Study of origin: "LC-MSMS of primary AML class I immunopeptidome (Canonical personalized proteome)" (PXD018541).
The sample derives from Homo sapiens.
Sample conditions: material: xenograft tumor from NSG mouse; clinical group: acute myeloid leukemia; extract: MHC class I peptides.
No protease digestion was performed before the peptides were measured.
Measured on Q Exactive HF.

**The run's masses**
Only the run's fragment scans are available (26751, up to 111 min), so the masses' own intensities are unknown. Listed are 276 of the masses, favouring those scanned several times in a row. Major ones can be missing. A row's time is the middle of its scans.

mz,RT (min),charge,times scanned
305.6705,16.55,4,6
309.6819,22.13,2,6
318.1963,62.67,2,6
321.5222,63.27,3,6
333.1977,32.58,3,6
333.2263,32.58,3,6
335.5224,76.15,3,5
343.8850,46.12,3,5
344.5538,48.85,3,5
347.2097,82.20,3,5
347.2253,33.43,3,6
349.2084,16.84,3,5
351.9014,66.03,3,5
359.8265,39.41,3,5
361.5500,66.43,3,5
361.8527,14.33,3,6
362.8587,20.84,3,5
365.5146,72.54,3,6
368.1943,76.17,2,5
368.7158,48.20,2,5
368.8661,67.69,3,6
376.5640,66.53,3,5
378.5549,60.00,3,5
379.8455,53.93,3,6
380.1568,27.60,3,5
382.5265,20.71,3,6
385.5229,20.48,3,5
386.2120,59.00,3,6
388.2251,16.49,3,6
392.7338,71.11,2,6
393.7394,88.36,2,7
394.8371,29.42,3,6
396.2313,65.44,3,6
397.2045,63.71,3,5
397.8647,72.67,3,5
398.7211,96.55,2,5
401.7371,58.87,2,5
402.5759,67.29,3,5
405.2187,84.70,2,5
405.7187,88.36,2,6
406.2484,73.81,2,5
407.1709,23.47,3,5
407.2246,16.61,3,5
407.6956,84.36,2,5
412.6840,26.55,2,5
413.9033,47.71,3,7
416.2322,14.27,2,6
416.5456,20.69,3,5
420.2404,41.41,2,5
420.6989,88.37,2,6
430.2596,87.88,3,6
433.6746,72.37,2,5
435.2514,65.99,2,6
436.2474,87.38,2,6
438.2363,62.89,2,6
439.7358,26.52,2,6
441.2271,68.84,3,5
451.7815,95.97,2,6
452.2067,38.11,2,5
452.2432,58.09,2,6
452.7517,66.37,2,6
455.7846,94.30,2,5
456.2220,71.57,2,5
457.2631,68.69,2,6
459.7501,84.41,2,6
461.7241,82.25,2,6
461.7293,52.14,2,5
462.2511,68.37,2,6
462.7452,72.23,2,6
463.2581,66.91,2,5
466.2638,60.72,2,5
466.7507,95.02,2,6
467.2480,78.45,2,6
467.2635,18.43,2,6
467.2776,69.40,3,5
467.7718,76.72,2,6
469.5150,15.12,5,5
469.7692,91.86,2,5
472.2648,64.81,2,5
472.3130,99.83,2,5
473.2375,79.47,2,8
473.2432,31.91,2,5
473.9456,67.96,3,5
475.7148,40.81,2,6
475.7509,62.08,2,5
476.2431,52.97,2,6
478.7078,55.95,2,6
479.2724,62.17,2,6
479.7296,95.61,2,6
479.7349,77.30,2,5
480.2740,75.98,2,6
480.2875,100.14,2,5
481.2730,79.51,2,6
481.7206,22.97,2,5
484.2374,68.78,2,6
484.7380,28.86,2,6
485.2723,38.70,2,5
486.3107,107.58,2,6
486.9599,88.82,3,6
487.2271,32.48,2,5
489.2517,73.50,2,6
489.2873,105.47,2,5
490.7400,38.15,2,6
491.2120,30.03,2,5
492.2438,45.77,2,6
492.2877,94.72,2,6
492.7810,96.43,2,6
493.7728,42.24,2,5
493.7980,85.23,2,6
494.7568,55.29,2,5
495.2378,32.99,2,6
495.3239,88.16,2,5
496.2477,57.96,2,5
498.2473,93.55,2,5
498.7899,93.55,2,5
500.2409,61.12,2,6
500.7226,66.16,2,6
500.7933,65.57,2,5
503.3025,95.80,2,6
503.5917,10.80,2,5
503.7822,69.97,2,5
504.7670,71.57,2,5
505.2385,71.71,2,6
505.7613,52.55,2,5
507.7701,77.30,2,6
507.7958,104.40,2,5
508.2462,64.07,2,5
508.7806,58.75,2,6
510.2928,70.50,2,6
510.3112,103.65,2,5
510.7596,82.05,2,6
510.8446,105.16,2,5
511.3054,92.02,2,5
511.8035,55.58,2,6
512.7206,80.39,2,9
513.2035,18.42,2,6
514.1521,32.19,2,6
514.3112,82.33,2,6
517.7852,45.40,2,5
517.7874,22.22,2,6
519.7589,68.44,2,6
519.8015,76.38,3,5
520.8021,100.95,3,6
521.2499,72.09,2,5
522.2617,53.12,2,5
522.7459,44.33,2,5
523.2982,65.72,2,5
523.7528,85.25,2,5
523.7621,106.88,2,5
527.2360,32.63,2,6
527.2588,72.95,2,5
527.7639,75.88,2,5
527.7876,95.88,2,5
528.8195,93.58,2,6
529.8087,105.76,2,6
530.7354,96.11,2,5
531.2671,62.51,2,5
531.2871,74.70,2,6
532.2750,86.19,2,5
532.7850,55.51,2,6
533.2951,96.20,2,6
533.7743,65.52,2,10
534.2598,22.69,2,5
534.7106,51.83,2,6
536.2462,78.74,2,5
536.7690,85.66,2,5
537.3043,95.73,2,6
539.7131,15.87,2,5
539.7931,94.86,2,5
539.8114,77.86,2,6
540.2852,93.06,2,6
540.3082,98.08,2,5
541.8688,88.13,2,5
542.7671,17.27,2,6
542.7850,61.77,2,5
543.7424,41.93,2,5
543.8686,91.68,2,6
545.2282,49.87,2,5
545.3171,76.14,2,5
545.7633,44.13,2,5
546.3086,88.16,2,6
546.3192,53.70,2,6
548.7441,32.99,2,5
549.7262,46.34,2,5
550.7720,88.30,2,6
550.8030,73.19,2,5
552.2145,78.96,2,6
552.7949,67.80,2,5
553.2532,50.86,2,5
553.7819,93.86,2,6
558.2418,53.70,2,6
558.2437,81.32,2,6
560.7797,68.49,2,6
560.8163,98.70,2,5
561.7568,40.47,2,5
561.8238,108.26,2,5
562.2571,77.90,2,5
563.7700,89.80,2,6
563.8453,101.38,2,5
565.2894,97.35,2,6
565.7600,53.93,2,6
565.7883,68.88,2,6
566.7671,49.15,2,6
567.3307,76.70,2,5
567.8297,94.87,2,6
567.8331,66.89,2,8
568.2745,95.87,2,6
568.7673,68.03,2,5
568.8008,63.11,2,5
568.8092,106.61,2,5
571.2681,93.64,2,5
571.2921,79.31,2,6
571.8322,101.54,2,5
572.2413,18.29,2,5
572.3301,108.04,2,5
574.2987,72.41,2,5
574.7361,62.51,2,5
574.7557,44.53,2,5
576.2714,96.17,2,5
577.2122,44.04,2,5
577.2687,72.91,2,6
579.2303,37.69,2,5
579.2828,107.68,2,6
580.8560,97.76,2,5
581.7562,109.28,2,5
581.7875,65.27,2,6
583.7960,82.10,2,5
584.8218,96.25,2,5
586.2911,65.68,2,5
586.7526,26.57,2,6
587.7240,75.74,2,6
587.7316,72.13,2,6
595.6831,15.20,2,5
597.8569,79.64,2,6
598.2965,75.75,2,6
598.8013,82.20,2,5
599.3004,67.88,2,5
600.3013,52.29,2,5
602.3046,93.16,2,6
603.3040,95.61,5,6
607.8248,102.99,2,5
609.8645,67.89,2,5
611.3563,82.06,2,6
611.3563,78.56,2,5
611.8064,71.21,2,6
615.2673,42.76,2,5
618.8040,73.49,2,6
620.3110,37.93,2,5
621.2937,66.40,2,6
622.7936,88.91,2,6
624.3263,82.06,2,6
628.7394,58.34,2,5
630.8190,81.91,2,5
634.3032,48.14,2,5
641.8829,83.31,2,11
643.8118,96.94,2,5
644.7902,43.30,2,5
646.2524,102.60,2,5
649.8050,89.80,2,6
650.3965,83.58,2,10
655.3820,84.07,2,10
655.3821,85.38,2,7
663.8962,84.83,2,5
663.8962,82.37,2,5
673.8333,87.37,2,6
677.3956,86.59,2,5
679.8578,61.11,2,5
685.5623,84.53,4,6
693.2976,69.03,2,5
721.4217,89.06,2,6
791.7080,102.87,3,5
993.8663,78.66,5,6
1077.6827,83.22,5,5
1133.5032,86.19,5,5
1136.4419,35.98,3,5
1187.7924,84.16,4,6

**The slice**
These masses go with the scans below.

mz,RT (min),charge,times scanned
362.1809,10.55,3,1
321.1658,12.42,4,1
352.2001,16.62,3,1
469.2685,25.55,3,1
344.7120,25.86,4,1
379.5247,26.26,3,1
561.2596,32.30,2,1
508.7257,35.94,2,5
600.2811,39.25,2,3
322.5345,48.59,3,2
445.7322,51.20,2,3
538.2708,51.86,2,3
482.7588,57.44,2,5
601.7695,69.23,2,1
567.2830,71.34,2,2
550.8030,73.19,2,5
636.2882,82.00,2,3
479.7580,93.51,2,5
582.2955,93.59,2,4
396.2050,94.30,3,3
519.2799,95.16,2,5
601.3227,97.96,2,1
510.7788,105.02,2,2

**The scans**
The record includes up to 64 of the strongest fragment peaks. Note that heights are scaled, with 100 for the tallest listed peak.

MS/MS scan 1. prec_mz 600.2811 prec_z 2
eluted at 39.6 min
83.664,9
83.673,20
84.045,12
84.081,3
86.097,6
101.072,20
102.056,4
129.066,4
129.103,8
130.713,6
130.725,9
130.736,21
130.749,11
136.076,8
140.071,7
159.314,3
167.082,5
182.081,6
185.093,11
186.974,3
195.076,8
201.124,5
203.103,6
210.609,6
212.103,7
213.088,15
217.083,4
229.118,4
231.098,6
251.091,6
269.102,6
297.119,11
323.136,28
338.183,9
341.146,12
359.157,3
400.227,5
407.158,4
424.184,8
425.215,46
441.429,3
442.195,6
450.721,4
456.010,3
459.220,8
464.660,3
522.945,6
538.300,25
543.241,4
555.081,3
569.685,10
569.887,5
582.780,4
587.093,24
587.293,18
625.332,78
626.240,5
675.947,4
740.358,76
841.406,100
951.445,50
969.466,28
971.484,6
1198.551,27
Fragment assignments: 182.081: y1 +Y, 338.183: y2 +R, 425.215: y3 +S, 538.300: y4 +I, 625.332: y5 +S, 740.358: y6 +D, 841.406: y7 +T, 969.466: y8 +Q, 231.098: b2 +ET, 359.157: b3 +Q, 213.088: b2-H2O, 341.146: b3-H2O, 442.195: b4-H2O, 102.056: a1, 203.103: a2, 201.124: int(SI), 217.083: int(TD), 84.045: imm E-H2O, 86.097: imm L/I, 101.072: imm Q, 136.076: imm Y
Candidates, best first: {"ETQTDSISRY": "99%"}

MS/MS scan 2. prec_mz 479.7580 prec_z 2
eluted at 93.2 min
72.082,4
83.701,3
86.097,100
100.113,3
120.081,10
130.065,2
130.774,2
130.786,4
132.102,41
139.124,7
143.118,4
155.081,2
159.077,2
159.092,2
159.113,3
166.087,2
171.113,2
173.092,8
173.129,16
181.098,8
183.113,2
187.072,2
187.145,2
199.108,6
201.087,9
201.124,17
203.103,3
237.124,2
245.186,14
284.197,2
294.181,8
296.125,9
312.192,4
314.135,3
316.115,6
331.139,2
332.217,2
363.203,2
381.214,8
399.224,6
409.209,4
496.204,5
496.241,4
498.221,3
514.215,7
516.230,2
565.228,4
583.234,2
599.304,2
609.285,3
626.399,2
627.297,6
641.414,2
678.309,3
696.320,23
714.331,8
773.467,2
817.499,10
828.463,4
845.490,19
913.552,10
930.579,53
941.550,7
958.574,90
Fragment assignments: 132.102: y1 +L, 245.186: y2 +L, 332.217: y3 +S, 201.087: b2 +AE, 316.115: b3 +D, 514.215: b5 +PT, 627.297: b6 +I, 714.331: b7 +S, 496.204: b5-H2O, 609.285: b6-H2O, 696.320: b7-H2O, 173.092: a2, 599.304: a6, 294.181: int(PTI-H2O), 296.125: int(DPT-H2O), 312.192: int(PTI), 314.135: int(DPT), 399.224: int(PTIS), 86.097: imm L/I
Candidates, best first: {"AEDPTISLL": "99%"}

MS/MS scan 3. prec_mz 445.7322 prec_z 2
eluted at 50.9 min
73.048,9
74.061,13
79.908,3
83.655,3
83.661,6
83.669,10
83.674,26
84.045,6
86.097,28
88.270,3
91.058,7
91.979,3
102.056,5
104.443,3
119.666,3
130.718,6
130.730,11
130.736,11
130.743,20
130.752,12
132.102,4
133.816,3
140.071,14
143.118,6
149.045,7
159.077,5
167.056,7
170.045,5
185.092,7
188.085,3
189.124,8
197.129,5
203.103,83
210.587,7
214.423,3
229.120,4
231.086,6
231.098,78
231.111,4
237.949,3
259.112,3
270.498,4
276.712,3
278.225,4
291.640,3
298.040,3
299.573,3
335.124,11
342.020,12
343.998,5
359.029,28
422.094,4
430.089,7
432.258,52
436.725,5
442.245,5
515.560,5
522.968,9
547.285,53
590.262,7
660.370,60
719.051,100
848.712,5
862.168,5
Fragment assignments: no ion series assigned
Candidates, best first: no reliable match

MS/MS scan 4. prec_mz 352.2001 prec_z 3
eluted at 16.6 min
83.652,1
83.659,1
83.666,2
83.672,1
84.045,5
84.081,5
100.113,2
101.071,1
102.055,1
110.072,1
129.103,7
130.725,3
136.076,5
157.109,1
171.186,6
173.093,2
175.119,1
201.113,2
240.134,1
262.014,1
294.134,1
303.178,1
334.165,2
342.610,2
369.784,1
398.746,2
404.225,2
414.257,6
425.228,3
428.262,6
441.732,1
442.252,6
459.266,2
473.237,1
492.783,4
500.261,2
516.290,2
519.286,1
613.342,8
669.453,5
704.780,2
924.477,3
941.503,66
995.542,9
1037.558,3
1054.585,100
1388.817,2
Fragment assignments: 459.266: y4, 516.290: y5 +G, 613.342: y6 +P, 157.109: b2++ +RR, 442.252: b3 +E, 425.228: b3-NH3, 414.257: a3, 1054.585: parent, 84.045: imm E-H2O, 102.055: imm E
Candidates, best first: {"RREPGGNRL": "90%"}

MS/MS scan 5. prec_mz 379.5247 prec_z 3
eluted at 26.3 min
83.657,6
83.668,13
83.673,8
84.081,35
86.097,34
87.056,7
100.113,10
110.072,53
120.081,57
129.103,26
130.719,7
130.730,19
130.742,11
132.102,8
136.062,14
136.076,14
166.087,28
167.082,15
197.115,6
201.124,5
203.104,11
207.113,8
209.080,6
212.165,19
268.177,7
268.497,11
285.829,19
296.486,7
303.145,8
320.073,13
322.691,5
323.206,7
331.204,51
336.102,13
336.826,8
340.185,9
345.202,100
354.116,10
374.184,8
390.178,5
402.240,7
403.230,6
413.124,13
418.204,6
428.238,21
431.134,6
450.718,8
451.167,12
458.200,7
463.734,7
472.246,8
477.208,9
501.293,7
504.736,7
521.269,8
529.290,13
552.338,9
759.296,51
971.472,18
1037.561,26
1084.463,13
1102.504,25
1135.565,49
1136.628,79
Fragment assignments: 166.087: y1 +F, 303.145: y2 +H, 390.178: y3 +S, 477.208: y4 +S, 504.736: y8++, 336.826: y8+++, 971.472: b8, 268.177: b2-NH3, 529.290: b4-NH3, 84.081: imm K-NH3, 87.056: imm N, 110.072: imm H, 120.081: imm F
Candidates, best first: {"KRFNNSSHF": "99%"}

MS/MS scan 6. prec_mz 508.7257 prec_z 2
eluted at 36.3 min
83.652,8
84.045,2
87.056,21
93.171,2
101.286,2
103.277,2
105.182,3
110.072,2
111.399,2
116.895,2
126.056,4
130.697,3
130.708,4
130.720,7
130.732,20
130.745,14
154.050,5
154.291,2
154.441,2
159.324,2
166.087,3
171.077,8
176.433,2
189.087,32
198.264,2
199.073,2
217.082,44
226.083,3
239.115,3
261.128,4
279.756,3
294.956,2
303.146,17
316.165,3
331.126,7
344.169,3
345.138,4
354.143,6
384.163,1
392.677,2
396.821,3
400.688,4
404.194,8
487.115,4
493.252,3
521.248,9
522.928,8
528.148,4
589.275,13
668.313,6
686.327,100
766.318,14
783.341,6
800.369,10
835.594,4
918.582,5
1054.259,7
Fragment assignments: 166.087: y1 +F, 303.146: y2 +H, 404.194: y3 +T, 589.275: y5 +GQ, 686.327: y6 +P, 800.369: y7 +N, 400.688: y7++, 217.082: b2 +SE, 331.126: b3 +N, 668.313: y6-H2O, 783.341: y7-NH3, 199.073: b2-H2O, 189.087: a2, 239.115: int(TH), 521.248: int(PGQTH), 84.045: imm E-H2O, 87.056: imm N, 110.072: imm H
Candidates, best first: {"SENPGQTHF": "99%"}

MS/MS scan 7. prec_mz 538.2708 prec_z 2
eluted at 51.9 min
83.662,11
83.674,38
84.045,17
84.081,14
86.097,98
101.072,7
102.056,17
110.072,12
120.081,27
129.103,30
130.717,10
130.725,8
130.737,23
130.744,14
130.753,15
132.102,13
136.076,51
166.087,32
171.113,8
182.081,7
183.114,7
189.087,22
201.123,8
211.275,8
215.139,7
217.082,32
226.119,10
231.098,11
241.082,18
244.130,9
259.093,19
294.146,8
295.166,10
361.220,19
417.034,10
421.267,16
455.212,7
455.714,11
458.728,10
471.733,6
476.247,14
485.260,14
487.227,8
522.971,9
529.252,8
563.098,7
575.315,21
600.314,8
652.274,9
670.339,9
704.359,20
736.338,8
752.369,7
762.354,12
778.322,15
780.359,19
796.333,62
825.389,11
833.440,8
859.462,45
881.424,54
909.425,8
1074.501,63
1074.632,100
Fragment assignments: no ion series assigned
Candidates, best first: no reliable match

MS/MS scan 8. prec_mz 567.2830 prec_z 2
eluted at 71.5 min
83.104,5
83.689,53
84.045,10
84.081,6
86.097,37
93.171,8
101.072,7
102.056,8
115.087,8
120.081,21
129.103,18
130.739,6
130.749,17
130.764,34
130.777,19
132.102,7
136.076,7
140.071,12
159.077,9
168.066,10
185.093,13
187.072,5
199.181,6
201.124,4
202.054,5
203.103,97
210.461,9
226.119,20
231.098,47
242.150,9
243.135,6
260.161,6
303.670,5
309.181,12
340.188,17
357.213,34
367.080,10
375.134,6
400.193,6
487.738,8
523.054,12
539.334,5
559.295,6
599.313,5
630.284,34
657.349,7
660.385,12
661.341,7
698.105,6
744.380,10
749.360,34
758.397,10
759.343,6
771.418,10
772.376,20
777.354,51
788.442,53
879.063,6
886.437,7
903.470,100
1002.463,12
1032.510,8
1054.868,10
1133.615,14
Fragment assignments: 132.102: y1 +L, 260.161: y2 +Q, 357.213: y3 +P, 660.385: y5 +RF, 788.442: y6 +Q, 903.470: y7 +D, 1032.510: y8 +E, 231.098: b2 +TE, 630.284: b5 +DQR, 777.354: b6 +F, 1002.463: b8 +PQ, 242.150: y2-H2O, 243.135: y2-NH3, 340.188: y3-NH3, 771.418: y6-NH3, 886.437: y7-NH3, 759.343: b6-H2O, 203.103: a2, 749.360: a6, 226.119: int(PQ), 400.193: int(DQR), 84.045: imm E-H2O, 86.097: imm L/I, 101.072: imm Q, 102.056: imm E, 120.081: imm F
Candidates, best first: {"TEDQRFPQL": "99%"}

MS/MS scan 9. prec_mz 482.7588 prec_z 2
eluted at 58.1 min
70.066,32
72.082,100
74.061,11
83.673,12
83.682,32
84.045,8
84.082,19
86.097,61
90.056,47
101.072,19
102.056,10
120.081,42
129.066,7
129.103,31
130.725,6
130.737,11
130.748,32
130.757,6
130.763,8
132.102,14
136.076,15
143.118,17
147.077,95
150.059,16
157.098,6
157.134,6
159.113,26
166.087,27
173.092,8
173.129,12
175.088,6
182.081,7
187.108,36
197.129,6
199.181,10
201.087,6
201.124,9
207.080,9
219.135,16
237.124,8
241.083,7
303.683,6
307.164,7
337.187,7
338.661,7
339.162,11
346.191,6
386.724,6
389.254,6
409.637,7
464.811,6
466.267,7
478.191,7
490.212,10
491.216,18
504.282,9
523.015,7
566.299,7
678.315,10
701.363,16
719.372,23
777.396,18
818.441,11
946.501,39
Fragment assignments: 90.056: y1 +A, 147.077: y2 +G, 389.254: b3 +KLF, 504.282: b4 +D, 719.372: b6 +NT, 818.441: b7 +V, 129.066: y2-H2O, 701.363: b6-H2O, 478.191: int(FDNT), 72.082: imm V, 74.061: imm T, 84.082: imm K-NH3, 86.097: imm L/I, 120.081: imm F
Candidates, best first: {"KLFDNTVGA": "90%"}

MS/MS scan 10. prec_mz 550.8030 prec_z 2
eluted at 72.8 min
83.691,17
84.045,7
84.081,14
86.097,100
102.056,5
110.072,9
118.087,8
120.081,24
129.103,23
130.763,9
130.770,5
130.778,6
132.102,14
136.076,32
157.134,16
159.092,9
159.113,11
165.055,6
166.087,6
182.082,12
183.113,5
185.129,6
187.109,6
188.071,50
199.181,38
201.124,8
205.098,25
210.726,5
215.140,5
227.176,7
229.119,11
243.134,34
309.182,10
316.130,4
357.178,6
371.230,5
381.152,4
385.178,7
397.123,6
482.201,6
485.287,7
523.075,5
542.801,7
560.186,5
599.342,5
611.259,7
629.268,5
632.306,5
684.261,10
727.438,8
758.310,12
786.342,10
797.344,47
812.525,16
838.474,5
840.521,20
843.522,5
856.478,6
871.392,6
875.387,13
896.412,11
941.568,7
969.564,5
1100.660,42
Fragment assignments: no ion series assigned
Candidates, best first: unknown
Part of the spectrum fits: KEIKEVIEL (2+), giving 132.102: y1, 371.230: b3, 727.438: b6, 840.521: b7, 843.522: y7, 969.564: b8

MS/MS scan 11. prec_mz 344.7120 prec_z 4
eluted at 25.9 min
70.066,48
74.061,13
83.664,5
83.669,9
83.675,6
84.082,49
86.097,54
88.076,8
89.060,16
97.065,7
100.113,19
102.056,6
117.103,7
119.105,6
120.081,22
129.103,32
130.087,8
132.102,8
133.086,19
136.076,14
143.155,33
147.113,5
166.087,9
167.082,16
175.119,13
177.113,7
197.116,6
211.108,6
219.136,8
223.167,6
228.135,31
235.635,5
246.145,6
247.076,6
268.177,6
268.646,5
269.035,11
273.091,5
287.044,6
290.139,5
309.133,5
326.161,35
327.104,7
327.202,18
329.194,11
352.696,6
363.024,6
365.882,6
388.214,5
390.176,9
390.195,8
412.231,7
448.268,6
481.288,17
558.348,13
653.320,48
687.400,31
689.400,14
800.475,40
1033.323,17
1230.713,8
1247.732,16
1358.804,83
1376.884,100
Fragment assignments: 175.119: y1 +R, 558.348: y4 +NIR, 800.475: y6 +IE, 1247.732: y9 +RYK, 448.268: b3 +KRY, 1230.713: y9-NH3, 268.177: b2-NH3, 84.082: imm K-NH3, 86.097: imm L/I, 102.056: imm E, 136.076: imm Y
Candidates, best first: {"KRYKIENIRR": "99%"}

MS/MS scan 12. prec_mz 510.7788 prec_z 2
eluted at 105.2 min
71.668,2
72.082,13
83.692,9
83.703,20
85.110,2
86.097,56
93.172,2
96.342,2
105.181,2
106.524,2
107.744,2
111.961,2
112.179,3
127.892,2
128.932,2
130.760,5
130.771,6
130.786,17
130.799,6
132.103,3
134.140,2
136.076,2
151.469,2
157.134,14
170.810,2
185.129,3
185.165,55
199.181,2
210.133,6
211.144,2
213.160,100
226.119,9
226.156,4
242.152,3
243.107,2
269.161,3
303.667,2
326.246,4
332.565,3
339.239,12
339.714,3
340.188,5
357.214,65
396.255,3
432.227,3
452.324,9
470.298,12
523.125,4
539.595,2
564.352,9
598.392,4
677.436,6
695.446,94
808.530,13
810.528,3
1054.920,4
Fragment assignments: no ion series assigned
Candidates, best first: unassigned
Part of the spectrum fits: VLIPKLPQL (2+), giving 132.103: y1, 213.160: b2, 326.246: b3, 357.214: y3, 470.298: y4, 598.392: y5, 695.446: y6, 808.530: y7

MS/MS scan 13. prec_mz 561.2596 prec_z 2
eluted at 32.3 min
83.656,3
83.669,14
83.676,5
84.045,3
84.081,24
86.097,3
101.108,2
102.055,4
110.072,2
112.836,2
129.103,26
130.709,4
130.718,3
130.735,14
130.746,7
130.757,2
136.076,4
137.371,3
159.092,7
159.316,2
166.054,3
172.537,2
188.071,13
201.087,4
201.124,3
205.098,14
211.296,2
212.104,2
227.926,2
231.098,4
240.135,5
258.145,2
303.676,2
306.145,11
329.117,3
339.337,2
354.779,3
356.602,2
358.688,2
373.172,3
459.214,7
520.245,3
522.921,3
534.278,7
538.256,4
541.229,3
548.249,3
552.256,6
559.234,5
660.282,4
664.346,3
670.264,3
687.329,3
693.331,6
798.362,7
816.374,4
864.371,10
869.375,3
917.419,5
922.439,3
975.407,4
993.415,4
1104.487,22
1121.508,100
Fragment assignments: 205.098: y1 +W, 306.145: y2 +T, 864.371: y7, 993.415: y8 +E, 258.145: b2 +KE, 373.172: b3 +D, 559.234: b5 +GE, 687.329: b6 +K, 816.374: b7 +E, 917.419: b8 +T, 459.214: b8++, 975.407: y8-H2O, 240.135: b2-H2O, 541.229: b5-H2O, 798.362: b7-H2O, 101.108: a1, 552.256: parent-H2O++, 1121.508: parent, 84.045: imm E-H2O, 84.081: imm K-NH3, 102.055: imm E, 159.092: imm W
Candidates, best first: {"KEDGEKETW": "99%"}

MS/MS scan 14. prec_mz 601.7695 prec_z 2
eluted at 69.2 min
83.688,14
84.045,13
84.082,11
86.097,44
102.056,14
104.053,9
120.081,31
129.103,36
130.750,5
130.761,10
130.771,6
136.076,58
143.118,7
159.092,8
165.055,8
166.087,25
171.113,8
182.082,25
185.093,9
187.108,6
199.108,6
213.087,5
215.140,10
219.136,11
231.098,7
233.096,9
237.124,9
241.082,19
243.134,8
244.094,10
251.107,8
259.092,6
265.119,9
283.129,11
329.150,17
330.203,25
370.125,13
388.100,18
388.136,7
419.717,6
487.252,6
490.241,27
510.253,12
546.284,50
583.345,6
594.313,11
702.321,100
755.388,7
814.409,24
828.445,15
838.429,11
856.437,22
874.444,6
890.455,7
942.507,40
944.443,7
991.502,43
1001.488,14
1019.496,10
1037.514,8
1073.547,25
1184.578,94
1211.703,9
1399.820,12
Fragment assignments: 490.241: y3 +ERW, 702.321: y5 +PD, 944.443: y7 +EL, 259.092: b2 +EE, 388.136: b3 +E, 241.082: b2-H2O, 370.125: b3-H2O, 102.056: a1, 231.098: a2, 84.045: imm E-H2O, 86.097: imm L/I, 159.092: imm W
Candidates, best first: {"EEELPDERW": "98%"}

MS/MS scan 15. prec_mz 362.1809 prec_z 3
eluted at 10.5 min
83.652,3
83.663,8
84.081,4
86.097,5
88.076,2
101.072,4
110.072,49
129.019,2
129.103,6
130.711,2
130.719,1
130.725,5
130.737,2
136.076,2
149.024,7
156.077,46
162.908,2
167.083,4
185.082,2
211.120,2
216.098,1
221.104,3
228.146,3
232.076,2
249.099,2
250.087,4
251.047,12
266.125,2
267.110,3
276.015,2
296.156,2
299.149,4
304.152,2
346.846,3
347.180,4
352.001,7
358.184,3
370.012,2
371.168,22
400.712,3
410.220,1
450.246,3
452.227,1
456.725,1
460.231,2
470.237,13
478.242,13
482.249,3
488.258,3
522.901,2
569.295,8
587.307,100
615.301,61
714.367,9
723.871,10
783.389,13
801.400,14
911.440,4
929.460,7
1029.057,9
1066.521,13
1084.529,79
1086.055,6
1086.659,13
Fragment assignments: 156.077: y1 +H, 371.168: y3 +SQ, 470.237: y4 +V, 304.152: y5++ +H, 228.146: b2 +AR, 478.242: b4 +YS, 615.301: b5 +H, 714.367: b6 +V, 801.400: b7 +S, 929.460: b8 +Q, 266.125: y2-H2O, 267.110: y2-NH3, 452.227: y4-H2O, 211.120: b2-NH3, 460.231: b4-H2O, 299.149: b5-H2O++, 783.389: b7-H2O, 456.725: b8-NH3++, 450.246: a4, 587.307: a5, 1084.529: parent, 216.098: int(SQ), 101.072: imm Q, 110.072: imm H, 136.076: imm Y
Candidates, best first: {"ARYSHVSQH": "99%"}

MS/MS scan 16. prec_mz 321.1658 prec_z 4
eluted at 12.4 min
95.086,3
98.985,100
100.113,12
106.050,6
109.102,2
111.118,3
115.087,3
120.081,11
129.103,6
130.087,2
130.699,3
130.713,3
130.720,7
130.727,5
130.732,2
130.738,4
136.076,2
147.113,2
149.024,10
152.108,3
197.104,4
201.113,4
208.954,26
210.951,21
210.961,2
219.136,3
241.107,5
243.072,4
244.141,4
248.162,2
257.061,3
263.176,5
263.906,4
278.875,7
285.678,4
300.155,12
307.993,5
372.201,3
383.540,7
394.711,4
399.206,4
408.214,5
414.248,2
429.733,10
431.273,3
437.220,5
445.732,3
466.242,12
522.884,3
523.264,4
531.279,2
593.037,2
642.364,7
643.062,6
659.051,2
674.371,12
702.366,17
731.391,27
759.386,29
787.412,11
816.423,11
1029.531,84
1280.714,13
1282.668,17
Fragment assignments: 106.050: y1 +S, 466.242: y4 +GRF, 523.264: y5 +G, 702.366: b7, 759.386: b8 +G, 437.220: b10++ +GG, 1029.531: b11 +R, 674.371: a7, 731.391: a8, 120.081: imm F
Candidates, best first: {"STRRSGGGGGRFS": "99%"}

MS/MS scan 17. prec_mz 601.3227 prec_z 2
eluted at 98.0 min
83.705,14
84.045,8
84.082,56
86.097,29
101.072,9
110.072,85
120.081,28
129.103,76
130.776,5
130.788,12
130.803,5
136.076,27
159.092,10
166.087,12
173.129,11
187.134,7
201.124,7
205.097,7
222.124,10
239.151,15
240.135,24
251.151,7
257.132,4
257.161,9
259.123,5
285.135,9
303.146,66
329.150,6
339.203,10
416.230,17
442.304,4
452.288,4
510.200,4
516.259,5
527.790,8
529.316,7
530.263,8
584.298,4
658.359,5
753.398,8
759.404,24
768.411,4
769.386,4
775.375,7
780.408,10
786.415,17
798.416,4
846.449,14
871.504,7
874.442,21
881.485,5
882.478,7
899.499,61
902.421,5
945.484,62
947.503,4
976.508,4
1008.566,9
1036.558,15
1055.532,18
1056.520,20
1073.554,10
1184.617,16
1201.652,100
Fragment assignments: 166.087: y1 +F, 303.146: y2 +H, 416.230: y3 +L, 529.316: y4 +I, 658.359: y5 +E, 759.404: y6 +T, 945.484: y7 +W, 257.161: b2 +KQ, 786.415: b6, 899.499: b7 +L, 1036.558: b8 +H, 285.135: y2-H2O, 1055.532: y8-H2O, 1056.520: y8-NH3, 239.151: b2-H2O, 240.135: b2-NH3, 768.411: b6-H2O, 769.386: b6-NH3, 881.485: b7-H2O, 882.478: b7-NH3, 871.504: a7, 1008.566: a8, 251.151: int(LH), 530.263: int(WTEI), 84.045: imm E-H2O, 84.082: imm K-NH3, 86.097: imm L/I, 101.072: imm Q, 110.072: imm H, 120.081: imm F, 159.092: imm W
Candidates, best first: {"KQWTEILHF": "99%"}

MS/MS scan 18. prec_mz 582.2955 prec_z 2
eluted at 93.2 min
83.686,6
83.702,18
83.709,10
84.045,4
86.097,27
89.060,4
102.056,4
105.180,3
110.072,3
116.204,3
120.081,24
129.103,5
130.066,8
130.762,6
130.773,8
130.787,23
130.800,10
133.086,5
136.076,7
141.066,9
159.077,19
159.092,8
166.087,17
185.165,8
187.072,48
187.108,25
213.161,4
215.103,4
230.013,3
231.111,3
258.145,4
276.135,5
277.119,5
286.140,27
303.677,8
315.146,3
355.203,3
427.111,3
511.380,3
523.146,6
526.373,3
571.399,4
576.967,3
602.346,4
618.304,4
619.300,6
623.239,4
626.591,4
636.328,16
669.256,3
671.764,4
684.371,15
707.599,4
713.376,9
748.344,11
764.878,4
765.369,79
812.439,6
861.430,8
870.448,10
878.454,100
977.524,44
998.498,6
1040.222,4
Fragment assignments: 166.087: y1 +F, 636.328: y4 +RWQ, 765.369: y5 +E, 878.454: y6 +L, 977.524: y7 +V, 187.072: b2 +GE, 286.140: b3 +V, 684.371: b6 +LER, 870.448: b7 +W, 276.135: y2-H2O, 277.119: y2-NH3, 619.300: y4-NH3, 748.344: y5-NH3, 861.430: y6-NH3, 159.077: a2, 258.145: a3, 185.165: int(VL-CO), 213.161: int(VL), 315.146: int(WQ), 84.045: imm E-H2O, 86.097: imm L/I, 102.056: imm E, 120.081: imm F, 159.092: imm W
Candidates, best first: {"GEVLERWQF": "99%"}

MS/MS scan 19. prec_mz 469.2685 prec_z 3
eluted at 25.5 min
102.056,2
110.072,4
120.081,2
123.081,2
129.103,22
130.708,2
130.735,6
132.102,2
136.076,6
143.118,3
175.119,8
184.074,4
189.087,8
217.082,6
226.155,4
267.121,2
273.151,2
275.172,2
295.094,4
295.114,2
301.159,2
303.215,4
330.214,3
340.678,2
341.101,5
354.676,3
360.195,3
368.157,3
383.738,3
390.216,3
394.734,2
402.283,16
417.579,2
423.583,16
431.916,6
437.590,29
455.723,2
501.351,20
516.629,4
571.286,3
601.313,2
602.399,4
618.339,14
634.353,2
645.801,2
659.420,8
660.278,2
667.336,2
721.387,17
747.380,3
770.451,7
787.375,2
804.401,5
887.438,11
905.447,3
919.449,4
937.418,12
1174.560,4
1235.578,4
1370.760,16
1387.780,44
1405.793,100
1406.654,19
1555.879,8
Fragment assignments: 175.119: y1 +R, 303.215: y2 +K, 402.283: y3 +V, 501.351: y4 +V, 602.399: y5 +T, 659.420: y6 +G, 330.214: y6++, 394.734: y7++ +E, 618.339: b5, 747.380: b6 +E, 804.401: b7 +G, 905.447: b8 +T, 770.451: y7-H2O, 601.313: b5-NH3, 301.159: b5-NH3++, 787.375: b7-NH3, 887.438: b8-H2O, 1405.793: parent, 102.056: imm E, 120.081: imm F
Candidates, best first: {"KRFADEGTVVKR": "99%"}

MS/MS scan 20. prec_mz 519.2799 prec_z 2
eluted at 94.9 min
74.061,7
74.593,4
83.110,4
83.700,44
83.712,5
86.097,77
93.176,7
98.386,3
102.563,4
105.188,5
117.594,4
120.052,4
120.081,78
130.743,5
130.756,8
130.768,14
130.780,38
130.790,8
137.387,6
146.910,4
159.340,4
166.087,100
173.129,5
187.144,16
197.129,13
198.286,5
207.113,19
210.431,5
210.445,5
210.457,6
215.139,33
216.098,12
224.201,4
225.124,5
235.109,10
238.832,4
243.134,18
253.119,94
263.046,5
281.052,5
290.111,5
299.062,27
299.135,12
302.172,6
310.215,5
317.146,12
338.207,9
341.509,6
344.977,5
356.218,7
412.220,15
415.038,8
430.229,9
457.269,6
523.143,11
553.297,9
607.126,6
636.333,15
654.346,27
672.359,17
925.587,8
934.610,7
Fragment assignments: 166.087: y1 +F, 253.119: y2 +S, 243.134: b2 +EI, 356.218: b3 +I, 457.269: b4 +T, 672.359: b6 +NT, 235.109: y2-H2O, 225.124: b2-H2O, 338.207: b3-H2O, 553.297: b5-H2O, 654.346: b6-H2O, 215.139: a2, 216.098: int(TN), 299.135: int(TNT-H2O), 302.172: int(TLS), 317.146: int(TNT), 430.229: int(ITNT), 74.061: imm T, 86.097: imm L/I, 120.081: imm F
Candidates, best first: {"EIITNTLSF": "99%"}

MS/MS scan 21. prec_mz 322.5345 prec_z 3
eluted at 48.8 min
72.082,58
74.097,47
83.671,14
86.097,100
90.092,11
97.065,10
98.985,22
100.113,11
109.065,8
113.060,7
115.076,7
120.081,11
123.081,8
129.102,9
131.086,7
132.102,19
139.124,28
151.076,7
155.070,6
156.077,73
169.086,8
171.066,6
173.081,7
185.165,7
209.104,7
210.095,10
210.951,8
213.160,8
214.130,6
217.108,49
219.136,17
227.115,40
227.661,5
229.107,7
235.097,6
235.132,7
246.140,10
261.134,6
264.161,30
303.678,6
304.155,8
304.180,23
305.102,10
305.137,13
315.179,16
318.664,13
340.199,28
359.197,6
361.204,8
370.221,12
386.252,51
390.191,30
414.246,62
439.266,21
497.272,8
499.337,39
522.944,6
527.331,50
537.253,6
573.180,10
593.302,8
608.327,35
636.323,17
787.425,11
Fragment assignments: 156.077: y1 +H, 227.115: y2 +A, 340.199: y3 +I, 439.266: y4 +V, 214.130: b2 +GR, 315.179: b3 +T, 414.246: b4 +V, 527.331: b5 +L, 209.104: y2-H2O, 386.252: a4, 499.337: a5, 72.082: imm V, 86.097: imm L/I
Candidates, best first: {"GRTVLVIAH": "99%"}

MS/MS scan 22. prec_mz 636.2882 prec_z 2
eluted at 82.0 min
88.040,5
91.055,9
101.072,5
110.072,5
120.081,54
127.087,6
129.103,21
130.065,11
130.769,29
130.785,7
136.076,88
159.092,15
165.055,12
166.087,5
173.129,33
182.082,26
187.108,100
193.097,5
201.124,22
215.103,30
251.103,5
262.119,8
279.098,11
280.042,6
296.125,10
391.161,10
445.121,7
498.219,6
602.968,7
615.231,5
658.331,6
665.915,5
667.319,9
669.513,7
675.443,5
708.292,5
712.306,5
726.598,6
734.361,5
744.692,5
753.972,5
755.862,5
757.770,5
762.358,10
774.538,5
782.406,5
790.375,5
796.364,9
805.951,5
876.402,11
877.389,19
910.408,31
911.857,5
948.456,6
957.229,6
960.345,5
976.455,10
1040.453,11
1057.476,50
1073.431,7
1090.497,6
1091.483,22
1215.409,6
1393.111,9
Fragment assignments: 182.082: y1 +Y, 296.125: y2 +N, 667.319: y5 +KGW, 796.364: y6 +E, 910.408: y7 +N, 1057.476: y8 +F, 215.103: b2 +DV, 790.375: b7, 976.455: b8 +W, 1090.497: b9 +N, 279.098: y2-NH3, 1040.453: y8-NH3, 88.040: a1, 187.108: a2, 948.456: a8, 262.119: int(FN), 391.161: int(FNE), 120.081: imm F, 136.076: imm Y, 159.092: imm W
Candidates, best first: {"DVFNEKGWNY": "99%"}

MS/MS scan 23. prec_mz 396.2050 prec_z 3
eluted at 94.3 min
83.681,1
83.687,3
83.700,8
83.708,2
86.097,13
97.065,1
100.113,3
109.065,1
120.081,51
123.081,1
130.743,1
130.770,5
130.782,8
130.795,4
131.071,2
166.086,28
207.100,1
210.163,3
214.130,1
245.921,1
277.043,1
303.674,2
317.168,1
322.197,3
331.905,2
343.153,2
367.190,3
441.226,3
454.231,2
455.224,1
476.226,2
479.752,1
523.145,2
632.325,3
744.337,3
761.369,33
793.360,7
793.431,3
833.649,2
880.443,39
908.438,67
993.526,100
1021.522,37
Fragment assignments: 166.086: y1 +F, 214.130: b2 +GR, 476.226: b4 +FD, 632.325: b5 +R, 761.369: b6 +E, 908.438: b7 +F, 1021.522: b8 +L, 744.337: b6-NH3, 880.443: a7, 993.526: a8, 86.097: imm L/I, 120.081: imm F
Candidates, best first: {"GRFDREFLF": "99%"}

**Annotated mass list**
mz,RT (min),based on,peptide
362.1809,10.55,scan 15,ARYSHVSQH
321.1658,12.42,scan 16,STRRSGGGGGRFS
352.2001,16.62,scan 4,RREPGGNRL
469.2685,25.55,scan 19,KRFADEGTVVKR
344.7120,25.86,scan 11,KRYKIENIRR
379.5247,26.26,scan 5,KRFNNSSHF
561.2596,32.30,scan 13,KEDGEKETW
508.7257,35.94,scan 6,SENPGQTHF
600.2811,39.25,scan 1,ETQTDSISRY
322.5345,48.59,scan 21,GRTVLVIAH
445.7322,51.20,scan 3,no label
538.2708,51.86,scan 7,no label
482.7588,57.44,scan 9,KLFDNTVGA
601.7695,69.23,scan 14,EEELPDERW
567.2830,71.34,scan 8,TEDQRFPQL
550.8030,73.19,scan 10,no label
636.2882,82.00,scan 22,DVFNEKGWNY
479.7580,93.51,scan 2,AEDPTISLL
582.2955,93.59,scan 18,GEVLERWQF
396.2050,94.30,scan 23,GRFDREFLF
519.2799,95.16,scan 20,EIITNTLSF
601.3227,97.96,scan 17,KQWTEILHF
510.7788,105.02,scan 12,no label